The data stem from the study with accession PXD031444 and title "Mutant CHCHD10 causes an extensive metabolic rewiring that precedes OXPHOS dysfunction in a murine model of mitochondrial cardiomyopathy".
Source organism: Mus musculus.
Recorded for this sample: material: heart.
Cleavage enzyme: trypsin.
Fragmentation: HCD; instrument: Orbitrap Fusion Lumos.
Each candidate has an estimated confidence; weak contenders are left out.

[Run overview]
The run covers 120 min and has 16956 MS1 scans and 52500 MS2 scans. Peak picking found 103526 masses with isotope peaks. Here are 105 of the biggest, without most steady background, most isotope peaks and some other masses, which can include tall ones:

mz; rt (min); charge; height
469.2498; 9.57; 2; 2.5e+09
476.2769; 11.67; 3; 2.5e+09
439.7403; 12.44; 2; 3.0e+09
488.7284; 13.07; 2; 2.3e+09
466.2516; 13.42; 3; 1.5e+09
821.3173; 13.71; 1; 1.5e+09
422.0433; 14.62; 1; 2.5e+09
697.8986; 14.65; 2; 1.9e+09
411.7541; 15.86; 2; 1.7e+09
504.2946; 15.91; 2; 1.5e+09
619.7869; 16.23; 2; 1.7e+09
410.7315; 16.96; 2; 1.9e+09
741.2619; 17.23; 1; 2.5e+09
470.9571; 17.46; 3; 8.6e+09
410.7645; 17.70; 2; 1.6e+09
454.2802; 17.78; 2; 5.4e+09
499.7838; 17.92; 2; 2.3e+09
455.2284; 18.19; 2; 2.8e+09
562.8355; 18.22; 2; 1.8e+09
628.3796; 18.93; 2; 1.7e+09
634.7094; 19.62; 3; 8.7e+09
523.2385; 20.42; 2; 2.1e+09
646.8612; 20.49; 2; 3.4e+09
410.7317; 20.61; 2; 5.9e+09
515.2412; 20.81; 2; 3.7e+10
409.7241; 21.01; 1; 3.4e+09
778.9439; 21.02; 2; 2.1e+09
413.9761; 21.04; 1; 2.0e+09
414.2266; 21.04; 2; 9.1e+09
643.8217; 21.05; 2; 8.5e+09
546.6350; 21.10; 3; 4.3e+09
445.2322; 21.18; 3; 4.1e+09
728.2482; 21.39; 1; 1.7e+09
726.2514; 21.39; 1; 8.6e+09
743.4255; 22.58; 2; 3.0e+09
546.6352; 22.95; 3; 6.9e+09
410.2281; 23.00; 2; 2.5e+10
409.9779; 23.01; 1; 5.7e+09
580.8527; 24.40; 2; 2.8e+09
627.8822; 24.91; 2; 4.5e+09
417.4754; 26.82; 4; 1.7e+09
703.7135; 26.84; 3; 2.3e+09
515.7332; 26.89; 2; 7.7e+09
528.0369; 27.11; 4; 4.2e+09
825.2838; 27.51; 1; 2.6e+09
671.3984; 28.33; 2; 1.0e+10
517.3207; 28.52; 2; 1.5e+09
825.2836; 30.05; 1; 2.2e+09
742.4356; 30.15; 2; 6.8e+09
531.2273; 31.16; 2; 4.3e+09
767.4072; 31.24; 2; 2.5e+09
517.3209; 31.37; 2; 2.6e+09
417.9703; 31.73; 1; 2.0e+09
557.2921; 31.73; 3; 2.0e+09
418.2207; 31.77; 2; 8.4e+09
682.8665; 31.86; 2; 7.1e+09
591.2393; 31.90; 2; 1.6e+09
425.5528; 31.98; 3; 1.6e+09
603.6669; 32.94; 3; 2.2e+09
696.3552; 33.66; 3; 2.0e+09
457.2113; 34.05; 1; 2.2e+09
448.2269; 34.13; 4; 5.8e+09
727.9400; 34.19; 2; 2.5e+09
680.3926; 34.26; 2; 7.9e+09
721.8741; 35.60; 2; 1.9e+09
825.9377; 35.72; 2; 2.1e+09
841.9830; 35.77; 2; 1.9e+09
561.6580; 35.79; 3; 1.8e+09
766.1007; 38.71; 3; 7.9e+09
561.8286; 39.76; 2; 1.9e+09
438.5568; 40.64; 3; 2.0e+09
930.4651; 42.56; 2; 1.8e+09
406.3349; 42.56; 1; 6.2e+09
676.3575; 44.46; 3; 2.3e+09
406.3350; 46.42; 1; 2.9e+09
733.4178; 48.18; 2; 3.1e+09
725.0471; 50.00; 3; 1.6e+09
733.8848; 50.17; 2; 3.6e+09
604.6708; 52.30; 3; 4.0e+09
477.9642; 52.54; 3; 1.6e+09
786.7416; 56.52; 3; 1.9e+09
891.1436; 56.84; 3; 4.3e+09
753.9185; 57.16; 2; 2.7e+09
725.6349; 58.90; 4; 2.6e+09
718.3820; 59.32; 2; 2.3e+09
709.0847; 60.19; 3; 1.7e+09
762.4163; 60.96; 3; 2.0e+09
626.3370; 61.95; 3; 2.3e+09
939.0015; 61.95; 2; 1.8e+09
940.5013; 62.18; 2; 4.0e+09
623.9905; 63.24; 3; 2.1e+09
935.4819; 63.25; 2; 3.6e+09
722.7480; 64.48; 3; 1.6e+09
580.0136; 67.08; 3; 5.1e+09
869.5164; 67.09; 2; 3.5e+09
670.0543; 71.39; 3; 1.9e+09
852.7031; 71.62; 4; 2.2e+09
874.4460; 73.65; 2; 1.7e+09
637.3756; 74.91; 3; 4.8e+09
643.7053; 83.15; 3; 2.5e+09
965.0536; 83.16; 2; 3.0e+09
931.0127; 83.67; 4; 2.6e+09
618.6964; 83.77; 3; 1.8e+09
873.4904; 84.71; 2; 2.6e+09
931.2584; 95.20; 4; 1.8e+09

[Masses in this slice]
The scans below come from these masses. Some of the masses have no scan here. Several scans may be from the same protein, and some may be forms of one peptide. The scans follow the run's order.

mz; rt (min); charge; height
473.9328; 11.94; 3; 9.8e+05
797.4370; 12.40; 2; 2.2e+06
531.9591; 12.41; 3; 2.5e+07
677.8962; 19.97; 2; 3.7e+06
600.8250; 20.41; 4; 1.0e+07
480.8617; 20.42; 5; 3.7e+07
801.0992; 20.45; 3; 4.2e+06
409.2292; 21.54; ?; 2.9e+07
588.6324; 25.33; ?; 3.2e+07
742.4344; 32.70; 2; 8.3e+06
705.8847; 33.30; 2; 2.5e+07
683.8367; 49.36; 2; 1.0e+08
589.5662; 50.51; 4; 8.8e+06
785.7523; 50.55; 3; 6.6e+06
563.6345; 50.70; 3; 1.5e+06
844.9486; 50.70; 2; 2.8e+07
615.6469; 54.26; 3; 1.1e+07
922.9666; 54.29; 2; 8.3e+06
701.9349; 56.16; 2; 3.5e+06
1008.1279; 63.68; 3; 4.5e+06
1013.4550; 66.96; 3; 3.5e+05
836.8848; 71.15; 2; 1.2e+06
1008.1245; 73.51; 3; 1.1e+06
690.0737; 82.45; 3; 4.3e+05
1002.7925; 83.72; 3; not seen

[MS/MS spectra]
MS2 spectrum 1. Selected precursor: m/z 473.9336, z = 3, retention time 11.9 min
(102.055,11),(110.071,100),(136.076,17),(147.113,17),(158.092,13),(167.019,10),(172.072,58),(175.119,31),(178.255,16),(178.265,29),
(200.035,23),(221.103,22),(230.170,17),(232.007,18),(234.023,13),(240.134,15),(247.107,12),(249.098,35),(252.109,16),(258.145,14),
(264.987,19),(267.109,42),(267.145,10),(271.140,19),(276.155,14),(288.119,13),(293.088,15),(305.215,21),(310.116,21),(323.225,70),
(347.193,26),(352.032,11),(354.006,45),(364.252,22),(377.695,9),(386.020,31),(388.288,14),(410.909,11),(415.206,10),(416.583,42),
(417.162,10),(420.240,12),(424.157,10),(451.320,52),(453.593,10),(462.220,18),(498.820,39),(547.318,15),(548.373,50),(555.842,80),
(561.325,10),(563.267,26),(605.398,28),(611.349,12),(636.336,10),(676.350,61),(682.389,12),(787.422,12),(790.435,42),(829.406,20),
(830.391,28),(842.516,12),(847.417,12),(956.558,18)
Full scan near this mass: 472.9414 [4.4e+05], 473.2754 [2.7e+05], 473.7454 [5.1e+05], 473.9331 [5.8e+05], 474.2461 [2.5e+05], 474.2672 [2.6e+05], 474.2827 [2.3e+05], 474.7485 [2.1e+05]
First choice: unassigned

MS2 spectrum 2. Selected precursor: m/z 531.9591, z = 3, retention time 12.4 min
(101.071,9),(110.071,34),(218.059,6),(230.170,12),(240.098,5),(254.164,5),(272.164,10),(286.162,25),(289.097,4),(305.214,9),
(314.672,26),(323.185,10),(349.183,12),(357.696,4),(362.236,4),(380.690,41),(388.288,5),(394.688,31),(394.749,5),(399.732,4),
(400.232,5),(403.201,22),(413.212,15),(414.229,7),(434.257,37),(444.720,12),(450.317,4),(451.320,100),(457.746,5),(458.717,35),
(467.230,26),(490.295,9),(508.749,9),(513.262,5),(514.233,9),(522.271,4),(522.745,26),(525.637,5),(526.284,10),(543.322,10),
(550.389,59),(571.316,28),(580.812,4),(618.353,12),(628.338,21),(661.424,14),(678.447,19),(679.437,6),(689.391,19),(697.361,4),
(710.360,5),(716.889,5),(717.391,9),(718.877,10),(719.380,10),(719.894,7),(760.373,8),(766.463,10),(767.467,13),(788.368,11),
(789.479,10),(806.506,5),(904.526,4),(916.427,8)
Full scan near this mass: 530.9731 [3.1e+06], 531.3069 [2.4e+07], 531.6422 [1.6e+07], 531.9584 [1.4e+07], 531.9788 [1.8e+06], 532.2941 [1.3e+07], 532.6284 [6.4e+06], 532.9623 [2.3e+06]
First choice: (+304.21)-EHGC(+57.02)QQVK(+304.21)
Probability correct: 0.99
Alternative assignments: nothing close
From: Protein-glutamine gamma-glutamyltransferase 2 (Tgm2, P21981)
Labelled peaks:
- y1, 451.320
- y2, 550.389
- y3, 678.447
- y4, 806.506
- y7++, 580.812
- b1, 434.257
- b2, 571.316
- b2++, 286.162
- b3, 628.338
- b3++, 314.672
- b4, 788.368
- b4++, 394.688
- b5, 916.427
- b5++, 458.717
- b6++, 522.745
- y3-NH3, 661.424
- y4-NH3, 789.479
- b6-NH3++, 514.233
- a2, 543.322
- a4, 760.373
- precursor-NH3+++, 526.284
- int. GC(+57.02), 218.059
- int. C(+57.02)Q, 289.097
- imm. Q, 101.071
- imm. H, 110.071
- intact tag, 305.214

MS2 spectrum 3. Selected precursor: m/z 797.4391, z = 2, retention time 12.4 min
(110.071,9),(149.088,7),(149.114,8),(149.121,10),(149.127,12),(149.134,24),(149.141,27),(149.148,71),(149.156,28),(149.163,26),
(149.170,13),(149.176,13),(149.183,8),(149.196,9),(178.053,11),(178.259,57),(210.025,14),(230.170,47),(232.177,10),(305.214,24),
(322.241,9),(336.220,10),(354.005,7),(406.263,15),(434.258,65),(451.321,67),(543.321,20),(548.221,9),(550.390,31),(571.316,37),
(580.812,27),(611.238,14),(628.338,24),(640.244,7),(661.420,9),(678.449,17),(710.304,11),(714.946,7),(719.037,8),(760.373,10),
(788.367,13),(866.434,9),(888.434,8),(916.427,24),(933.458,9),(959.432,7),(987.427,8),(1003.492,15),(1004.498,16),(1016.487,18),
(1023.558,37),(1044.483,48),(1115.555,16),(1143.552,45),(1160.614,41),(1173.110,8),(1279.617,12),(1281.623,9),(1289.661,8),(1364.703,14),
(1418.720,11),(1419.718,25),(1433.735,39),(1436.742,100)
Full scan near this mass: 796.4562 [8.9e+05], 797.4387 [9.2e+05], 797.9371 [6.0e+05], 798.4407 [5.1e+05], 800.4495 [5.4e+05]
The same neutral mass as scan 2, at another charge and at about the same time. Recurring here: scan 2's b2, b3, b4, b5, y1, y2, y3 and y7++.
First choice: (+304.21)-EHGC(+57.02)QQVK(+304.21)
Probability correct: 0.99
Alternative assignments: nothing close
From: Protein-glutamine gamma-glutamyltransferase 2 (Tgm2, P21981)
Labelled peaks:
- y1, 451.321
- y2, 550.390
- y3, 678.449
- y6, 1023.558
- y7, 1160.614
- y7++, 580.812
- b1, 434.258
- b2, 571.316
- b3, 628.338
- b4, 788.367
- b5, 916.427
- b6, 1044.483
- b7, 1143.552
- y3-NH3, 661.420
- a1, 406.263
- a2, 543.321
- a4, 760.373
- a5, 888.434
- a6, 1016.487
- a7, 1115.555
- imm. H, 110.071
- intact tag, 305.214

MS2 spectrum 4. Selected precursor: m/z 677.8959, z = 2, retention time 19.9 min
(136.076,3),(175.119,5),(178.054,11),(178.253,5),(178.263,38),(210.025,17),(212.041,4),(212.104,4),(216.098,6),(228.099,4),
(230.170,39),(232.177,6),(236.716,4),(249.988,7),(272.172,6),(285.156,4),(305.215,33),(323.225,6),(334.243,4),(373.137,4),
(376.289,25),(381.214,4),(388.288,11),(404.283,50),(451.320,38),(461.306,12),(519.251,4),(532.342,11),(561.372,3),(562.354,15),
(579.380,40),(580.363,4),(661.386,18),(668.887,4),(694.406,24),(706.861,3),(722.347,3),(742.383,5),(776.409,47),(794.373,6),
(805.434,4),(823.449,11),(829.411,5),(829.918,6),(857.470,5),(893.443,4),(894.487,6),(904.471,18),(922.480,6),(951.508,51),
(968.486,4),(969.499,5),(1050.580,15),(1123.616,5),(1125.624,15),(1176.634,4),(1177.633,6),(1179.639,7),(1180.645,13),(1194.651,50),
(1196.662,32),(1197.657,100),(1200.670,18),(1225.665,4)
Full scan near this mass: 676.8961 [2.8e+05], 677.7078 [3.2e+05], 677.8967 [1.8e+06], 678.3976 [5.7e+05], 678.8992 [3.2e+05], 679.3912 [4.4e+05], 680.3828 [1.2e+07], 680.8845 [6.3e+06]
First choice: (+304.21)-VGAEDQK(+304.21)
Probability correct: 0.99
Alternative assignments: nothing close
From: Diphthine methyl ester synthase (Dph5, Q9CWQ0)
Labelled peaks:
- y1, 451.320
- y2, 579.380
- y3, 694.406
- y4, 823.449
- y5, 894.487
- y6, 951.508
- b1, 404.283
- b2, 461.306
- b3, 532.342
- b4, 661.386
- b5, 776.409
- b6, 904.471
- y2-H2O, 561.372
- y2-NH3, 562.354
- y4-H2O, 805.434
- a1, 376.289
- precursor-H2O++, 668.887
- int. EDQ, 373.137
- intact tag, 305.215

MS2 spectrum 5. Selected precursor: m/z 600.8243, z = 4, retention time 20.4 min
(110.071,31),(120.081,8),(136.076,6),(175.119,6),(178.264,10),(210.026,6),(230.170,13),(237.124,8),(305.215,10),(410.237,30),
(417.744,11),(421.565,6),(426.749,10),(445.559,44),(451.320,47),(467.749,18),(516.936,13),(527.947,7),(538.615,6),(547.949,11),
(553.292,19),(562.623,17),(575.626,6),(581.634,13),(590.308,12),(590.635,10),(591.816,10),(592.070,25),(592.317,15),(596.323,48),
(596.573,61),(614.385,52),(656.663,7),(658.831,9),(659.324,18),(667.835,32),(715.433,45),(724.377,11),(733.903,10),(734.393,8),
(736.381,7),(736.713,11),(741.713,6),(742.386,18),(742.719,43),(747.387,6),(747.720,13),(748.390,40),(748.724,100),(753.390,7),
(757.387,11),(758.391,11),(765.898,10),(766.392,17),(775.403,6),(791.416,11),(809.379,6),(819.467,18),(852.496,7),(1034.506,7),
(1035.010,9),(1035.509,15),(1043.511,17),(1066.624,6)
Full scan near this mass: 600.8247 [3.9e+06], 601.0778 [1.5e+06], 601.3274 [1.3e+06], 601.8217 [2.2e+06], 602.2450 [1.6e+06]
First choice: (+304.21)-SVGRDDREDITHTYK(+304.21)
Probability correct: 0.99
Alternative assignments: nothing close
From: Protein-glutamine gamma-glutamyltransferase 2 (Tgm2, P21981)
Labelled peaks:
- y1, 451.320
- y2, 614.385
- y3, 715.433
- y4, 852.496
- y4++, 426.749
- y6, 1066.624
- y9++, 733.903
- y10++, 791.416
- y10+++, 527.947
- b5, 819.467
- b5++, 410.237
- b6++, 467.749
- b9++, 667.835
- b9+++, 445.559
- b10++, 724.377
- b11+++, 516.936
- b12+++, 562.623
- y4-H2O++, 417.744
- b9-H2O++, 658.831
- b9-NH3++, 659.324
- b11-H2O++, 765.898
- b11-NH3++, 766.392
- precursor-H2O++++, 596.323
- precursor-NH3++++, 596.573
- imm. H, 110.071
- imm. Y, 136.076
- intact tag, 305.215

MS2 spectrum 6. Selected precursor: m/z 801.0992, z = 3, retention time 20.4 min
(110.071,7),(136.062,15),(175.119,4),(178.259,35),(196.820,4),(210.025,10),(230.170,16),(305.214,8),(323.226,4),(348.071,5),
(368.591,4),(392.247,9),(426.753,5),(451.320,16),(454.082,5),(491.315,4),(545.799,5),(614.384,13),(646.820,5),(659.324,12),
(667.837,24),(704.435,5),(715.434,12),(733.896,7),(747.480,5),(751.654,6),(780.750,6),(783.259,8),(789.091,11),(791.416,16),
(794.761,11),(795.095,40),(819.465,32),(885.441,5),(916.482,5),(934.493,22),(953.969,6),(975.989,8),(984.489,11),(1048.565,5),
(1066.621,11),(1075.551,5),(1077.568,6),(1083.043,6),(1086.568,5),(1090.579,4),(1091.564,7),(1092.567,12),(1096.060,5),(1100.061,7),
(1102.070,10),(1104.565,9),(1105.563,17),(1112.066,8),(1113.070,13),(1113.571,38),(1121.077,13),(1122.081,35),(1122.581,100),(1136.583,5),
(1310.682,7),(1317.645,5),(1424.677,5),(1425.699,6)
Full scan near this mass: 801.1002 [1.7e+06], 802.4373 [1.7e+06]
First choice: (+304.21)-SVGRDDREDITHTYK(+304.21) picked at isotope +1
Probability correct: 0.99
Alternative assignments: nothing close
From: Protein-glutamine gamma-glutamyltransferase 2 (Tgm2, P21981)
Labelled peaks:
- y1, 451.320
- y2, 614.384
- y3, 715.434
- y4++, 426.753
- y6, 1066.621
- y8, 1310.682
- y9++, 733.896
- y10++, 791.416
- b1, 392.247
- b2, 491.315
- b4, 704.435
- b5, 819.465
- b6, 934.493
- b7, 1090.579
- b7++, 545.799
- b9++, 667.837
- b6-H2O, 916.482
- b9-NH3, 1317.645
- b9-NH3++, 659.324
- b13-NH3++, 885.441
- precursor-H2O+++, 794.761
- precursor-NH3+++, 795.095
- imm. H, 110.071
- intact tag, 305.214

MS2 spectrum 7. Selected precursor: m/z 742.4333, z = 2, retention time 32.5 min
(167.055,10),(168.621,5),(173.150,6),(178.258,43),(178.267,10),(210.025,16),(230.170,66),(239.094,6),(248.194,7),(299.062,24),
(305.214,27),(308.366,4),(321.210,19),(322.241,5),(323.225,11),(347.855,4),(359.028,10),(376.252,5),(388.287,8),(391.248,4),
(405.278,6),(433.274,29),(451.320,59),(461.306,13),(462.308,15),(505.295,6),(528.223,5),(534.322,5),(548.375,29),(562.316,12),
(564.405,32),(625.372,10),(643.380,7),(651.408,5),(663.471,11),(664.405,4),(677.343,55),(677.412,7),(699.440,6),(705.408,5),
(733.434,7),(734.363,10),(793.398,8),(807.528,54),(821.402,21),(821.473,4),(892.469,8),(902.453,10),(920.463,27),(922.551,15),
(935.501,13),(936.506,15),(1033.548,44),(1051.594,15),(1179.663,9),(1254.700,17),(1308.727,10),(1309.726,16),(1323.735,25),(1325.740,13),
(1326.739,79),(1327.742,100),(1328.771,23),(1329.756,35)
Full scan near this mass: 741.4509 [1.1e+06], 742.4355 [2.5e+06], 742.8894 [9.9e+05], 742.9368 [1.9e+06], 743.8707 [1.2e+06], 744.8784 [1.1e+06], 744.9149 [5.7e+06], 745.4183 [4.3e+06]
First choice: (+304.21)-QEDGSVLK(+304.21)
Probability correct: 0.99
Alternative assignments: nothing close
From: Protein-glutamine gamma-glutamyltransferase 2 (Tgm2, P21981)
Labelled peaks:
- y1, 451.320
- y2, 564.405
- y3, 663.471
- y5, 807.528
- y6, 922.551
- y7, 1051.594
- b1, 433.274
- b2, 562.316
- b3, 677.343
- b4, 734.363
- b5, 821.402
- b6, 920.463
- b7, 1033.548
- b6-H2O, 902.453
- a1, 405.278
- a2, 534.322
- a5, 793.398
- a6, 892.469
- precursor-H2O++, 733.434
- intact tag, 305.214

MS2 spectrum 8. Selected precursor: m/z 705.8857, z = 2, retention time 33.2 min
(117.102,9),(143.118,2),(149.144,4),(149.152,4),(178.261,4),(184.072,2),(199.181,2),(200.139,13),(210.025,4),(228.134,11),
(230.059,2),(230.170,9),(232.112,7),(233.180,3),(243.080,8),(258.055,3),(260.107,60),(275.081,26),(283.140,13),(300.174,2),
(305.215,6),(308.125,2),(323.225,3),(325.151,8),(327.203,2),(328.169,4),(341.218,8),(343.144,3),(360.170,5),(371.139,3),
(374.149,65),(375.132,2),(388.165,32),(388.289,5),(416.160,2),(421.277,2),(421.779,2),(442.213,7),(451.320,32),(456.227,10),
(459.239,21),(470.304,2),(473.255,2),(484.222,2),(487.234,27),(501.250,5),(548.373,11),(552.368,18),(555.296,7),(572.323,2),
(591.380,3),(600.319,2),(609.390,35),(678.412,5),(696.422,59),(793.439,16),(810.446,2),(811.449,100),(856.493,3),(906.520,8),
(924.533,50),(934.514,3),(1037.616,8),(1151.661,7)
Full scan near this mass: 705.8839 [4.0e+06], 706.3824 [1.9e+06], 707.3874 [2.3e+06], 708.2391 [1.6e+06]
First choice: VC(+57.02)NLIDSGTK(+304.21)
Probability correct: 0.99
Alternative assignments: nothing close
From: Methylmalonate-semialdehyde/malonate-semialdehyde dehydrogenase [acylating], mitochondrial (Aldh6a1, Q9EQ20)
Labelled peaks:
- y1, 451.320
- y2, 552.368
- y3, 609.390
- y4, 696.422
- y5, 811.449
- y6, 924.533
- y7, 1037.616
- y8, 1151.661
- b2, 260.107
- b3, 374.149
- b4, 487.234
- b5, 600.319
- y3-H2O, 591.380
- y4-H2O, 678.412
- y5-H2O, 793.439
- y6-H2O, 906.520
- a2, 232.112
- a4, 459.239
- a5, 572.323
- int. NL-CO, 200.139
- int. NL, 228.134
- int. C(+57.02)N, 275.081
- int. NLI, 341.218
- int. C(+57.02)NL, 388.165
- int. C(+57.02)NLI, 501.250
- intact tag, 305.215

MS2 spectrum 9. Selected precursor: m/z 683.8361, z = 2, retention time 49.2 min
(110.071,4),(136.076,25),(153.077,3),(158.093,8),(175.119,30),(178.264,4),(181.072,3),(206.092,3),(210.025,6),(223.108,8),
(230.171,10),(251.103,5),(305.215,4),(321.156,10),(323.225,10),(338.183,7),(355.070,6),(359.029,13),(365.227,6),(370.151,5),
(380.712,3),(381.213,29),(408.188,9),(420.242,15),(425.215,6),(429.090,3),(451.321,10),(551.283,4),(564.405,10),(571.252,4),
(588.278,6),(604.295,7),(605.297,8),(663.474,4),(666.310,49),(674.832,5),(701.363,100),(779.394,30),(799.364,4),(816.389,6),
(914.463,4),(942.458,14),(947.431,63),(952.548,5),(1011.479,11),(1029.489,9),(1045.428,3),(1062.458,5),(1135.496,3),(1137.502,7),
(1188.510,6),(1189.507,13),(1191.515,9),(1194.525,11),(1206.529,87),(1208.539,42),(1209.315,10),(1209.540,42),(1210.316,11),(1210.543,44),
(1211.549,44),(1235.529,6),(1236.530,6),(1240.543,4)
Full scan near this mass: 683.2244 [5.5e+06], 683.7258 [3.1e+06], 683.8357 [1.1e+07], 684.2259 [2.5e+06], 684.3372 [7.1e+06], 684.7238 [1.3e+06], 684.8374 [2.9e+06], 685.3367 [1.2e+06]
First choice: (+304.21)-DMDLYSYR
Probability correct: 0.99
Alternative assignments: nothing close
From: Methylmalonate-semialdehyde/malonate-semialdehyde dehydrogenase [acylating], mitochondrial (Aldh6a1, Q9EQ20)
Labelled peaks:
- y1, 175.119
- y2, 338.183
- y3, 425.215
- y4, 588.278
- y5, 701.363
- y6, 816.389
- y7, 947.431
- b1, 420.242
- b2, 551.283
- b3, 666.310
- b4, 779.394
- b5, 942.458
- b6, 1029.489
- y1-NH3, 158.093
- y2-NH3, 321.156
- y3-NH3, 408.188
- y4-NH3, 571.252
- y6-NH3, 799.364
- b6-H2O, 1011.479
- a5, 914.463
- precursor-H2O++, 674.832
- int. YS-CO, 223.108
- int. YS, 251.103
- imm. Y, 136.076
- intact tag, 305.215

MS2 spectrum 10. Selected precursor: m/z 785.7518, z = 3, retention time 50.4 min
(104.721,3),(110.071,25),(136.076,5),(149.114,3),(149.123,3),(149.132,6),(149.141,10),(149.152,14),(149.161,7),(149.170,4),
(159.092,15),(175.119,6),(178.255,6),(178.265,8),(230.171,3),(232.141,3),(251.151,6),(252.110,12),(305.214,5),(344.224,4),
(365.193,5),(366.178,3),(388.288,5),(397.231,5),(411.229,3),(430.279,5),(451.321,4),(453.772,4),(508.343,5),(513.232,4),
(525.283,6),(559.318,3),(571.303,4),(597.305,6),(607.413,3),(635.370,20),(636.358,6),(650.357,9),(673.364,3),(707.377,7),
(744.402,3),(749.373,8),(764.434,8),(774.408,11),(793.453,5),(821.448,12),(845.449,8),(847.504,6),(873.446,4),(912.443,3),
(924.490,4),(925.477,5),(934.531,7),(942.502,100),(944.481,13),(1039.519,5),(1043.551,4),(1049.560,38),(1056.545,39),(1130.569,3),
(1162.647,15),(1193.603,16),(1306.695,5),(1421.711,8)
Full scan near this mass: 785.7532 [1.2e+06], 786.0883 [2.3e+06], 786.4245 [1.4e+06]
First choice: SDK(+304.21)WIDIHNPATNEVVGR
Probability correct: 0.99
Alternative assignments: nothing close
From: Methylmalonate-semialdehyde/malonate-semialdehyde dehydrogenase [acylating], mitochondrial (Aldh6a1, Q9EQ20)
Labelled peaks:
- y1, 175.119
- y2, 232.141
- y4, 430.279
- y5, 559.318
- y6, 673.364
- y7, 774.408
- y8, 845.449
- y9, 942.502
- y10, 1056.545
- y11, 1193.603
- y11++, 597.305
- y12, 1306.695
- y13, 1421.711
- b3, 635.370
- b4, 821.448
- b4++, 411.229
- b5, 934.531
- b6, 1049.560
- b6++, 525.283
- b7, 1162.647
- b8++, 650.357
- b9++, 707.377
- y9-H2O, 924.490
- y9-NH3, 925.477
- y10-NH3, 1039.519
- a4, 793.453
- int. IH, 251.151
- int. HN, 252.110
- int. IHN, 365.193
- int. DIH, 366.178
- int. PATNE, 513.232
- int. DK(+304.21)WI, 847.504
- imm. H, 110.071
- imm. W, 159.092
- intact tag, 305.214

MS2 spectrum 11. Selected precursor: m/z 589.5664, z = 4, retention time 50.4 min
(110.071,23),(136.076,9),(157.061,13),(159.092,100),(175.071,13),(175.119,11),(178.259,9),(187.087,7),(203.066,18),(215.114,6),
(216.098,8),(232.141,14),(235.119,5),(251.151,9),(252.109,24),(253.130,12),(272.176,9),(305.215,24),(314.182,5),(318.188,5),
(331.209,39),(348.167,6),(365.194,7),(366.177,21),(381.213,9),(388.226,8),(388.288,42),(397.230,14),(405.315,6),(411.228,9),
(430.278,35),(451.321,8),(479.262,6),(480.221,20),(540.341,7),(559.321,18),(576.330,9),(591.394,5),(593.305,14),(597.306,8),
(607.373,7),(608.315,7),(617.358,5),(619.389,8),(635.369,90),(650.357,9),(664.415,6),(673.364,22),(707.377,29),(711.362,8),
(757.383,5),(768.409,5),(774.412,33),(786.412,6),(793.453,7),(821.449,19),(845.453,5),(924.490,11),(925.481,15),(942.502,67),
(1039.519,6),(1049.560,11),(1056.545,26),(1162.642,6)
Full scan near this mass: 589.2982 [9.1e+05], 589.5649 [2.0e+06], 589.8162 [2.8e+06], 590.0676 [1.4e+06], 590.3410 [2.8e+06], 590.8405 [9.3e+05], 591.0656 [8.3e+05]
The same neutral mass as scan 10, in a different charge state and at about the same time. The peaks in common include that scan's y4, y5, y6, y7, y8, y9, y10 and y11++.
First choice: SDK(+304.21)WIDIHNPATNEVVGR
Probability correct: 0.99
Alternative assignments: nothing close
From: Methylmalonate-semialdehyde/malonate-semialdehyde dehydrogenase [acylating], mitochondrial (Aldh6a1, Q9EQ20)
Labelled peaks:
- y1, 175.119
- y2, 232.141
- y3, 331.209
- y4, 430.278
- y5, 559.321
- y6, 673.364
- y7, 774.412
- y8, 845.453
- y9, 942.502
- y10, 1056.545
- y11++, 597.306
- y13++, 711.362
- b2, 203.066
- b3, 635.369
- b3++, 318.188
- b4, 821.449
- b4++, 411.228
- b6, 1049.560
- b7, 1162.642
- b8++, 650.357
- b9++, 707.377
- y2-NH3, 215.114
- y3-NH3, 314.182
- y7-NH3, 757.383
- y9-H2O, 924.490
- y9-NH3, 925.481
- y10-NH3, 1039.519
- b3-H2O, 617.358
- a2, 175.071
- a3, 607.373
- a4, 793.453
- int. TN, 216.098
- int. IH, 251.151
- int. HN, 252.109
- int. IHN, 365.194
- int. DIH, 366.177
- int. IDIH, 479.262
- int. DIHN, 480.221
- int. K(+304.21)W-CO, 591.394
- int. K(+304.21)W, 619.389
- imm. H, 110.071
- imm. W, 159.092
- intact tag, 305.215

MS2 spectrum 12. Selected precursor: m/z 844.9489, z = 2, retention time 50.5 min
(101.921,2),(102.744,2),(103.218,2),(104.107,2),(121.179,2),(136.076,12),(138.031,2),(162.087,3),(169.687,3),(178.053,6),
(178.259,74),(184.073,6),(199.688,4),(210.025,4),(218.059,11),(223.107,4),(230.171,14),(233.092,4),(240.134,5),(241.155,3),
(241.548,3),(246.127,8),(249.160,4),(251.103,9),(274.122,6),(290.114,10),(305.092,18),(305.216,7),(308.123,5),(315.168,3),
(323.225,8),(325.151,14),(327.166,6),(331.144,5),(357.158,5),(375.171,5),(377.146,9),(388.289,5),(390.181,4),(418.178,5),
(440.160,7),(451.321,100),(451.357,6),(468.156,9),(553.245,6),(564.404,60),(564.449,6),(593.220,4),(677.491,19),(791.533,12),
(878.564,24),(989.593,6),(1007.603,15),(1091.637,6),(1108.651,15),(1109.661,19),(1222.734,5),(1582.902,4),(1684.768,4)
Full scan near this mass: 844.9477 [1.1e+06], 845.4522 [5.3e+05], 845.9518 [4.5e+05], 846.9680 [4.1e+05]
First choice: YSGC(+57.02)LTESNLIK(+304.21)
Probability correct: 0.99
Alternative assignments: nothing close
From: Protein-glutamine gamma-glutamyltransferase 2 (Tgm2, P21981)
Labelled peaks:
- y1, 451.321
- y2, 564.404
- y3, 677.491
- y4, 791.533
- y5, 878.564
- y6, 1007.603
- y7, 1108.651
- b2, 251.103
- b3, 308.123
- b4, 468.156
- y6-H2O, 989.593
- y7-NH3, 1091.637
- b2-H2O, 233.092
- b3-H2O, 290.114
- a2, 223.107
- a4, 440.160
- int. GC(+57.02), 218.059
- int. C(+57.02)L-CO, 246.127
- int. C(+57.02)L, 274.122
- int. SGC(+57.02), 305.092
- int. SNL, 315.168
- int. GC(+57.02)L, 331.144
- int. C(+57.02)LT-H2O, 357.158
- int. C(+57.02)LT, 375.171
- int. SGC(+57.02)L, 418.178
- imm. Y, 136.076
- intact tag, 305.216
- y7 iso1, 1109.661

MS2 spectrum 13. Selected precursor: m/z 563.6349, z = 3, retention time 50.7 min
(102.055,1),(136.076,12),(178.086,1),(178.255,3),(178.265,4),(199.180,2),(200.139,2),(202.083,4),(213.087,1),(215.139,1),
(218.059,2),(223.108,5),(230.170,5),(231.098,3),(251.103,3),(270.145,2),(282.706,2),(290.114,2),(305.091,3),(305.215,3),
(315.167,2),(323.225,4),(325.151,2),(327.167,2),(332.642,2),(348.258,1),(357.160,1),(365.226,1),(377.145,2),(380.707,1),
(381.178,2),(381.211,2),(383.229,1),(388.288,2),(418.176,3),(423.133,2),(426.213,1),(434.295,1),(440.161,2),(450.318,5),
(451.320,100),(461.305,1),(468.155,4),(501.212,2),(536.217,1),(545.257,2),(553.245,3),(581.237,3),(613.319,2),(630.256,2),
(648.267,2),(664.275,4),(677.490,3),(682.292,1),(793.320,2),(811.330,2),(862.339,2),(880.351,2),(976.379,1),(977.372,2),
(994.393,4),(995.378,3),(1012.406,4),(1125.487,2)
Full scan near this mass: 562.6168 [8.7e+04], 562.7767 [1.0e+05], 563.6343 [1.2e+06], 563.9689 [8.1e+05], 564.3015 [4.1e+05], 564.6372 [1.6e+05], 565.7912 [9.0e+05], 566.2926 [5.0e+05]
The same neutral mass as scan 12, at another charge and at about the same time. Recurring here: scan 12's b2, b4, y1 and y3.
First choice: YSGC(+57.02)LTESNLIK(+304.21)
Probability correct: 0.99
Alternative assignments: nothing close
From: Protein-glutamine gamma-glutamyltransferase 2 (Tgm2, P21981)
Labelled peaks:
- y1, 451.320
- y2++, 282.706
- y3, 677.490
- b2, 251.103
- b4, 468.155
- b5, 581.237
- b6, 682.292
- b7, 811.330
- b9, 1012.406
- b10, 1125.487
- y1-NH3, 434.295
- b3-H2O, 290.114
- b6-H2O, 664.275
- b7-H2O, 793.320
- b8-H2O, 880.351
- b9-H2O, 994.393
- b9-NH3, 995.378
- a2, 223.108
- a4, 440.161
- a5, 553.245
- int. SN, 202.083
- int. TE-H2O, 213.087
- int. LT, 215.139
- int. GC(+57.02), 218.059
- int. TE, 231.098
- int. SGC(+57.02), 305.091
- int. SNL, 315.167
- int. SGC(+57.02)L, 418.176
- imm. E, 102.055
- imm. Y, 136.076
- intact tag, 305.215

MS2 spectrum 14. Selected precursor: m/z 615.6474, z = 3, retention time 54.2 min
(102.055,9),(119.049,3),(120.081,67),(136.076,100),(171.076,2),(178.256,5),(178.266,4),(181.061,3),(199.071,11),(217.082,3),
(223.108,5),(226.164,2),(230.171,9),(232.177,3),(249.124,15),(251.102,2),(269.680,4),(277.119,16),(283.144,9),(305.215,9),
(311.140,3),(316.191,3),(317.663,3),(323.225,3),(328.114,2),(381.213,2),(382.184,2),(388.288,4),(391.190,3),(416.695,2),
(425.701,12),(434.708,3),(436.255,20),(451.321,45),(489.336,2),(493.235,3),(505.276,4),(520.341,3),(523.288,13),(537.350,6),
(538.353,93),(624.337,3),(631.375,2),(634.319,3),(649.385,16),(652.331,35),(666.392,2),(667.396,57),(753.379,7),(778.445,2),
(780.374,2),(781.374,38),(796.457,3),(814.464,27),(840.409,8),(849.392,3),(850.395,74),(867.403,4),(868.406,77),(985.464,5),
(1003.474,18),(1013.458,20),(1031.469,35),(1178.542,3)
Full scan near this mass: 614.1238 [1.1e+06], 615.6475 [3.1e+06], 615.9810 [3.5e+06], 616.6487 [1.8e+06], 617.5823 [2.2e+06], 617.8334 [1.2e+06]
First choice: (+304.21)-MSEESYFESK(+304.21)
Probability correct: 0.99
Alternative assignments: nothing close
From: Isoform ZAKbeta of Mitogen-activated protein kinase kinase kinase 20 (Map3k20, Q9ESL4-2)
Labelled peaks:
- y1, 451.321
- y1++, 226.164
- y2, 538.353
- y2++, 269.680
- y3, 667.396
- y4, 814.464
- b1, 436.255
- b2, 523.288
- b3, 652.331
- b4, 781.374
- b5, 868.406
- b6, 1031.469
- b7, 1178.542
- y2-H2O, 520.341
- y3-H2O, 649.385
- y4-H2O, 796.457
- b2-H2O, 505.276
- b3-H2O, 634.319
- b5-H2O, 850.395
- b6-H2O, 1013.458
- a3, 624.337
- a4, 753.379
- a5, 840.409
- a6, 1003.474
- int. SE-H2O, 199.071
- int. SE, 217.082
- int. SY-CO, 223.108
- int. FE-CO, 249.124
- int. SY, 251.102
- int. FE, 277.119
- int. YF-CO, 283.144
- int. YF, 311.140
- imm. E, 102.055
- imm. F, 120.081
- imm. Y, 136.076
- intact tag, 305.215

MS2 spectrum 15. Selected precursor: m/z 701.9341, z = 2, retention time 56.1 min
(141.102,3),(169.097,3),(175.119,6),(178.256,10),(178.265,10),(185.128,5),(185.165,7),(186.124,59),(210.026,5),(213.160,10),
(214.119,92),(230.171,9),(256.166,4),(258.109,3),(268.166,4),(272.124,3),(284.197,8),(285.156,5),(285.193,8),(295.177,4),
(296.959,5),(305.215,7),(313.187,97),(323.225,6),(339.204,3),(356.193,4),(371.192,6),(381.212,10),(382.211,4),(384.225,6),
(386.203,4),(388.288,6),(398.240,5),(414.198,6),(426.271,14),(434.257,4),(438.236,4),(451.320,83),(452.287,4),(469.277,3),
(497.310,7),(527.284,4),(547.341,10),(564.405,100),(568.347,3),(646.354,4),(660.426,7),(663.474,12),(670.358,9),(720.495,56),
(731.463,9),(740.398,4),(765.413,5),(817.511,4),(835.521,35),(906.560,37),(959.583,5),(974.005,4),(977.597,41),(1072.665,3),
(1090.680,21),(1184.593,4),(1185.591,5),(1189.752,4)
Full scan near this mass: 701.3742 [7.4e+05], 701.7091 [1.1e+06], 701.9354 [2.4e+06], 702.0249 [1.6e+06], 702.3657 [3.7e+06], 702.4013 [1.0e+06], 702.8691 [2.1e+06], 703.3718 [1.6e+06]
First choice: NVVIAADGVLK(+304.21)
Probability correct: 0.99
Alternative assignments: nothing close
From: Isoform ZAKbeta of Mitogen-activated protein kinase kinase kinase 20 (Map3k20, Q9ESL4-2) (or a close relative)
Labelled peaks:
- y1, 451.320
- y2, 564.405
- y3, 663.474
- y4, 720.495
- y5, 835.521
- y6, 906.560
- y7, 977.597
- y8, 1090.680
- y9, 1189.752
- b2, 214.119
- b3, 313.187
- b4, 426.271
- b5, 497.310
- b6, 568.347
- b8, 740.398
- y5-H2O, 817.511
- y7-H2O, 959.583
- y8-H2O, 1072.665
- b3-H2O, 295.177
- a2, 186.124
- a3, 285.193
- int. IA, 185.128
- int. VI-CO, 185.165
- int. VI, 213.160
- int. IAA, 256.166
- int. AAD, 258.109
- int. DGV, 272.124
- int. VIA, 284.197
- int. IAAD, 371.192
- intact tag, 305.215

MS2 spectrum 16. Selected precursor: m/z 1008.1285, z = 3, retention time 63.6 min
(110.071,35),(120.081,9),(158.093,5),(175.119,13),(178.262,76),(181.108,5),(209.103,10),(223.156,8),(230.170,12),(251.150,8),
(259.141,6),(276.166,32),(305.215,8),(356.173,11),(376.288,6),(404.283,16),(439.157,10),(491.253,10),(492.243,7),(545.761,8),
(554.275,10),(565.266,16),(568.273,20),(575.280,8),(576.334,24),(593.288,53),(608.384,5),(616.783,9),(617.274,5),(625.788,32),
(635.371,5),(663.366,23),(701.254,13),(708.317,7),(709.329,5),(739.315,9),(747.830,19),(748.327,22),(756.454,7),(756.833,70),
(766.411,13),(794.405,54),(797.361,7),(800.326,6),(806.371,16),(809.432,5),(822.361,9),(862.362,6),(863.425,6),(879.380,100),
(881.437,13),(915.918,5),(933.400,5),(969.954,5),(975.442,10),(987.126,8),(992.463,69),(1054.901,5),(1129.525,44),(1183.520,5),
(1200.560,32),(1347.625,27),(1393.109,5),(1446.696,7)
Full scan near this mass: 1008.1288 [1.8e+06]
First choice: (+304.21)-VGDSMSM(+15.99)GNDFDVFAHIGNDTSETR
Probability correct: 0.90
Alternative assignments: nothing close
From: Protein-glutamine gamma-glutamyltransferase 2 (Tgm2, P21981)
Labelled peaks:
- y1, 175.119
- y2, 276.166
- y4, 492.243
- y5, 593.288
- y6, 708.317
- y7, 822.361
- y8, 879.380
- y9, 992.463
- y10, 1129.525
- y10++, 565.266
- y11, 1200.560
- y12, 1347.625
- y13, 1446.696
- b1, 404.283
- b3, 576.334
- b4, 663.366
- b5, 794.405
- b6, 881.437
- y1-NH3, 158.093
- y2-NH3, 259.141
- y5-H2O, 575.280
- y8-NH3, 862.362
- y9-NH3, 975.442
- b6-H2O, 863.425
- a1, 376.288
- a4, 635.371
- a5, 766.411
- int. AH-CO, 181.108
- int. AH, 209.103
- int. HI-CO, 223.156
- int. HI, 251.150
- int. FAH, 356.173
- imm. H, 110.071
- imm. F, 120.081
- intact tag, 305.215

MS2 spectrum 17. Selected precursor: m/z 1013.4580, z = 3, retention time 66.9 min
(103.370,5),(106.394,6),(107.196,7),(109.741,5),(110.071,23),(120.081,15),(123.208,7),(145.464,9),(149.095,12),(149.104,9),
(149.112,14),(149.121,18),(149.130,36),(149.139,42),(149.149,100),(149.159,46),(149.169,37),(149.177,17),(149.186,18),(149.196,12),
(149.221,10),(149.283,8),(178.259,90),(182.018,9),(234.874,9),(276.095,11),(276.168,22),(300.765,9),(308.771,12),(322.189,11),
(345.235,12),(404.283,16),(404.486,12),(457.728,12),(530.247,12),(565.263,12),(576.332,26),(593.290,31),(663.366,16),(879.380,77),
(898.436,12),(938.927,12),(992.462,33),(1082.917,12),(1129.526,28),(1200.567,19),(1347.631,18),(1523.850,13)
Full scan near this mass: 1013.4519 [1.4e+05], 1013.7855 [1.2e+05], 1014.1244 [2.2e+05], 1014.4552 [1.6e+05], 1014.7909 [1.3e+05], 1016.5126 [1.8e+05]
Compared with scan 16, this peptide measures about 15.99 Da heavier. Shared peaks include that scan's y2, y5, y8, y9, y10, y10++, y11 and y12.
First choice: (+304.21)-VGDSM(+15.99)SM(+15.99)GNDFDVFAHIGNDTSETR
Probability correct: 0.90
Alternative assignments: nothing close
From: Protein-glutamine gamma-glutamyltransferase 2 (Tgm2, P21981)
Labelled peaks:
- y2, 276.168
- y5, 593.290
- y8, 879.380
- y9, 992.462
- y10, 1129.526
- y10++, 565.263
- y11, 1200.567
- y12, 1347.631
- b1, 404.283
- b3, 576.332
- b4, 663.366
- int. AHI, 322.189
- imm. H, 110.071
- imm. F, 120.081

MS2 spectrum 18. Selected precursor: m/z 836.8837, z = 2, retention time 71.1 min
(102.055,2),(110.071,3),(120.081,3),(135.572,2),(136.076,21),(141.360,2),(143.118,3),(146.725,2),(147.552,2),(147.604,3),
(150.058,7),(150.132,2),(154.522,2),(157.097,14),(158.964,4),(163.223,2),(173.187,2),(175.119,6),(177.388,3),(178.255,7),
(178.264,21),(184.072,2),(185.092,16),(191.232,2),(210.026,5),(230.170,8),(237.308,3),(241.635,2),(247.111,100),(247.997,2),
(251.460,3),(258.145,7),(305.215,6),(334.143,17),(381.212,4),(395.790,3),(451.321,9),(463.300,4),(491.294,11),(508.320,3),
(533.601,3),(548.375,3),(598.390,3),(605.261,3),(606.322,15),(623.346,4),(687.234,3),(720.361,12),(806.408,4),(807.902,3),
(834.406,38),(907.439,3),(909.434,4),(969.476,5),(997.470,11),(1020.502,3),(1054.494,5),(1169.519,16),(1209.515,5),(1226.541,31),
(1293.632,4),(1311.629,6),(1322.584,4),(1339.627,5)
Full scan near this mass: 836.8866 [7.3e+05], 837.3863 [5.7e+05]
First choice: (+304.21)-WDNNYGDGISPM
Probability correct: 0.99
Alternative assignments: nothing close
From: Protein-glutamine gamma-glutamyltransferase 2 (Tgm2, P21981)
Labelled peaks:
- y1, 150.058
- y2, 247.111
- y3, 334.143
- b1, 491.294
- b2, 606.322
- b3, 720.361
- b4, 834.406
- b5, 997.470
- b6, 1054.494
- b7, 1169.519
- b8, 1226.541
- b9, 1339.627
- b8-NH3, 1209.515
- a1, 463.300
- a4, 806.408
- a5, 969.476
- a9, 1311.629
- int. SP-CO, 157.097
- int. SP, 185.092
- int. GIS, 258.145
- imm. Y, 136.076
- intact tag, 305.215

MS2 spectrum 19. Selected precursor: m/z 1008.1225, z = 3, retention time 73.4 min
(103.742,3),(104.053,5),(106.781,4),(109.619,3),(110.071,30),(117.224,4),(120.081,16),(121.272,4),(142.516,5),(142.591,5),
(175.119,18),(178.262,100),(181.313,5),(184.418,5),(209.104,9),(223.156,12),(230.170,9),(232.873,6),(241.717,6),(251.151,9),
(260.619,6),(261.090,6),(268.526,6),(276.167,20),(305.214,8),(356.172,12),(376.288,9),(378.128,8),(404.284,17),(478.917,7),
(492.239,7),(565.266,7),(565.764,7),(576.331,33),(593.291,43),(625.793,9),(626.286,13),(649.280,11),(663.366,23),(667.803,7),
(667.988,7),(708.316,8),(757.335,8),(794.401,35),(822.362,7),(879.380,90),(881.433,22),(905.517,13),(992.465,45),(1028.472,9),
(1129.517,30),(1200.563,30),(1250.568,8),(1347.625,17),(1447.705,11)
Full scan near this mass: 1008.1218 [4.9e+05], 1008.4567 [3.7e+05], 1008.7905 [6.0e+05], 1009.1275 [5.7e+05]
Same precursor as scan 16, but 10 min later. Shared peaks include scan 16's y6, y7, y8, y9, y10, y10++, y11 and y12.
First choice: (+304.21)-VGDSMSM(+15.99)GNDFDVFAHIGNDTSETR
Probability correct: 0.99
Alternative assignments: nothing close
From: Protein-glutamine gamma-glutamyltransferase 2 (Tgm2, P21981)
Labelled peaks:
- y1, 175.119
- y2, 276.167
- y4, 492.239
- y5, 593.291
- y6, 708.316
- y7, 822.362
- y8, 879.380
- y9, 992.465
- y10, 1129.517
- y10++, 565.266
- y11, 1200.563
- y12, 1347.625
- b1, 404.284
- b3, 576.331
- b4, 663.366
- b5, 794.401
- b6, 881.433
- b7, 1028.472
- b10-CH4SO, 1250.568
- a1, 376.288
- int. AH, 209.104
- int. HI-CO, 223.156
- int. HI, 251.151
- int. FAH, 356.172
- int. DFD, 378.128
- imm. M, 104.053
- imm. H, 110.071
- imm. F, 120.081
- intact tag, 305.214
- y10++ iso1, 565.764

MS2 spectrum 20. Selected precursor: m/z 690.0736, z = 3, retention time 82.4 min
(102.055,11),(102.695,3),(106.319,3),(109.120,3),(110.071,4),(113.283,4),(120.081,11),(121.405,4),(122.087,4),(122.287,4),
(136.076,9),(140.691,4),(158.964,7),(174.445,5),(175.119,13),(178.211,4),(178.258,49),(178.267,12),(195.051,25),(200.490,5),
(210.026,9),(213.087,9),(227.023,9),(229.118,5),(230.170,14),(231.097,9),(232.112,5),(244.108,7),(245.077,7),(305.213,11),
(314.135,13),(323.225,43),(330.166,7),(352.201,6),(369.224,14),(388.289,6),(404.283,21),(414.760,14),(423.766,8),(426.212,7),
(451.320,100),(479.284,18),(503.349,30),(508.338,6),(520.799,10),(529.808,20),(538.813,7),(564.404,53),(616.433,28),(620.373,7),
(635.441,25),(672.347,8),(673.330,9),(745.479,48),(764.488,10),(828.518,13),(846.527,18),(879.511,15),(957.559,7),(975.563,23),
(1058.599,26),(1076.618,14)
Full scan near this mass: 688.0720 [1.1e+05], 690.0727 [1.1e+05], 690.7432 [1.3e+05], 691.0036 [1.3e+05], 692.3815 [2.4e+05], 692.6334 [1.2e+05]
First choice: (+304.21)-VVLETETLDEAIK(+304.21)
Probability correct: 0.99
Alternative assignments: nothing close
From: Methylmalonate-semialdehyde/malonate-semialdehyde dehydrogenase [acylating], mitochondrial (Aldh6a1, Q9EQ20)
Labelled peaks:
- y1, 451.320
- y2, 564.404
- y3, 635.441
- y4, 764.488
- y5, 879.511
- b1, 404.283
- b2, 503.349
- b3, 616.433
- b4, 745.479
- b5, 846.527
- b6, 975.563
- b7, 1076.618
- y7-NH3++, 538.813
- b5-H2O, 828.518
- b6-H2O, 957.559
- b7-H2O, 1058.599
- int. ET-H2O, 213.087
- int. LD, 229.118
- int. ET, 231.097
- int. DE, 245.077
- int. TLD, 330.166
- imm. E, 102.055
- intact tag, 305.213

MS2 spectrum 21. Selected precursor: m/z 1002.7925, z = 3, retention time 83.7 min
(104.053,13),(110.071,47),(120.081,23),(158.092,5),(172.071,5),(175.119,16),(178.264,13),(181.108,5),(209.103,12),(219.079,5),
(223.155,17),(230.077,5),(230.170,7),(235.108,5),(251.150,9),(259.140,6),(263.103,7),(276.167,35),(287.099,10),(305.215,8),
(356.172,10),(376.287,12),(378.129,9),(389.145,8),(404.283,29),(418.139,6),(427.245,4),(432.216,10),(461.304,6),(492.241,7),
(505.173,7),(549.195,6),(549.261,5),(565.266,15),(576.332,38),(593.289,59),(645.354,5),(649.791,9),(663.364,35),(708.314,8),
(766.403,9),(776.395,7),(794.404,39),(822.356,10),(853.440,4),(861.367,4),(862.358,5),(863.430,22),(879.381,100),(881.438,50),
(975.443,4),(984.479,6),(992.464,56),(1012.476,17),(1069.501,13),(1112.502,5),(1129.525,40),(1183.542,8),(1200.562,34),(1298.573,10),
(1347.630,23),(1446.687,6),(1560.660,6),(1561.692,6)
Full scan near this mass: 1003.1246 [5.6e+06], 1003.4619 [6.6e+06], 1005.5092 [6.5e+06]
Relative to scan 19, the neutral mass is about 15.99 Da lighter. Shared peaks include that scan's y6, y7, y8, y9, y10, y10++, y11 and y12. Moved by the same mass: scan 19's b7 to 1012.476.
First choice: (+304.21)-VGDSMSMGNDFDVFAHIGNDTSETR
Probability correct: 0.99
Alternative assignments: nothing close
From: Protein-glutamine gamma-glutamyltransferase 2 (Tgm2, P21981)
Labelled peaks:
- y1, 175.119
- y2, 276.167
- y4, 492.241
- y5, 593.289
- y6, 708.314
- y7, 822.356
- y8, 879.381
- y9, 992.464
- y10, 1129.525
- y10++, 565.266
- y11, 1200.562
- y12, 1347.630
- y13, 1446.687
- b1, 404.283
- b2, 461.304
- b3, 576.332
- b4, 663.364
- b5, 794.404
- b6, 881.438
- b7, 1012.476
- b8, 1069.501
- b9, 1183.542
- b10, 1298.573
- b12, 1560.660
- y1-NH3, 158.092
- y2-NH3, 259.140
- y8-H2O, 861.367
- y8-NH3, 862.358
- y9-NH3, 975.443
- y10-NH3, 1112.502
- b4-H2O, 645.354
- b5-H2O, 776.395
- b6-H2O, 863.430
- a1, 376.287
- a6, 853.440
- a7, 984.479
- int. GN, 172.071
- int. AH-CO, 181.108
- int. AH, 209.103
- int. SM, 219.079
- int. HI-CO, 223.155
- int. ND, 230.077
- int. DF-CO, 235.108
- int. HI, 251.150
- int. DF, 263.103
- int. GND, 287.099
- int. FAH, 356.172
- int. DFD, 378.129
- int. MGND, 418.139
- imm. M, 104.053
- imm. H, 110.071
- imm. F, 120.081
- intact tag, 305.215

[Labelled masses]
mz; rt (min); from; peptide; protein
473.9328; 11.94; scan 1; unknown; -
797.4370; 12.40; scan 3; (+304.21)-EHGC(+57.02)QQVK(+304.21); Tgm2
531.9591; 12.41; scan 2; (+304.21)-EHGC(+57.02)QQVK(+304.21); Tgm2
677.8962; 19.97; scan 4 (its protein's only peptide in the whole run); (+304.21)-VGAEDQK(+304.21); Dph5 (rests on one peptide)
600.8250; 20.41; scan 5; (+304.21)-SVGRDDREDITHTYK(+304.21); Tgm2
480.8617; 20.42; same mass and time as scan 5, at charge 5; (+304.21)-SVGRDDREDITHTYK(+304.21); Tgm2
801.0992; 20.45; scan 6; (+304.21)-SVGRDDREDITHTYK(+304.21) picked at isotope +1; Tgm2
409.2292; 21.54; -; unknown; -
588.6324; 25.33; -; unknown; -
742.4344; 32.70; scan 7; (+304.21)-QEDGSVLK(+304.21); Tgm2
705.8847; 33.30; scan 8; VC(+57.02)NLIDSGTK(+304.21); Aldh6a1
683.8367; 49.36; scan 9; (+304.21)-DMDLYSYR; Aldh6a1
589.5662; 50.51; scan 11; SDK(+304.21)WIDIHNPATNEVVGR; Aldh6a1
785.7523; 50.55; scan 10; SDK(+304.21)WIDIHNPATNEVVGR; Aldh6a1
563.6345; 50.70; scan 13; YSGC(+57.02)LTESNLIK(+304.21); Tgm2
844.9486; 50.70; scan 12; YSGC(+57.02)LTESNLIK(+304.21); Tgm2
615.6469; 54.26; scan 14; (+304.21)-MSEESYFESK(+304.21); Map3k20
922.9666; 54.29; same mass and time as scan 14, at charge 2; (+304.21)-MSEESYFESK(+304.21); Map3k20
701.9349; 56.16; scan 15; NVVIAADGVLK(+304.21); Map3k20 (or a close relative)
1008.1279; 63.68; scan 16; (+304.21)-VGDSMSM(+15.99)GNDFDVFAHIGNDTSETR; Tgm2
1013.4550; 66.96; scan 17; (+304.21)-VGDSM(+15.99)SM(+15.99)GNDFDVFAHIGNDTSETR; Tgm2
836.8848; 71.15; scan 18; (+304.21)-WDNNYGDGISPM; Tgm2
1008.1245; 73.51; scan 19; (+304.21)-VGDSMSM(+15.99)GNDFDVFAHIGNDTSETR; Tgm2
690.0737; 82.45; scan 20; (+304.21)-VVLETETLDEAIK(+304.21); Aldh6a1
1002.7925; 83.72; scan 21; (+304.21)-VGDSMSMGNDFDVFAHIGNDTSETR; Tgm2

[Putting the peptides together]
- Scans 2, 3, 5, 6, 7, 12, 13, 16, 17, 18, 19 and 21: 6 peptides of Protein-glutamine gamma-glutamyltransferase 2 (Tgm2, P21981). These scans cover residues 241-252, 266-273, 407-414, 430-444, 479-503 and 550-561 of its 686 residues.
- Scans 8, 9, 10, 11 and 20: 4 peptides of Methylmalonate-semialdehyde/malonate-semialdehyde dehydrogenase [acylating], mitochondrial (Aldh6a1, Q9EQ20). These scans cover residues 53-70, 166-173, 367-376 and 424-436 of its 535 residues.
- Scans 14 and 15: 2 peptides of Isoform ZAKbeta of Mitogen-activated protein kinase kinase kinase 20 (Map3k20, Q9ESL4-2). These scans cover residues 138-148 and 338-347 of its 454 residues. 1 of the peptides could also come from a close relative.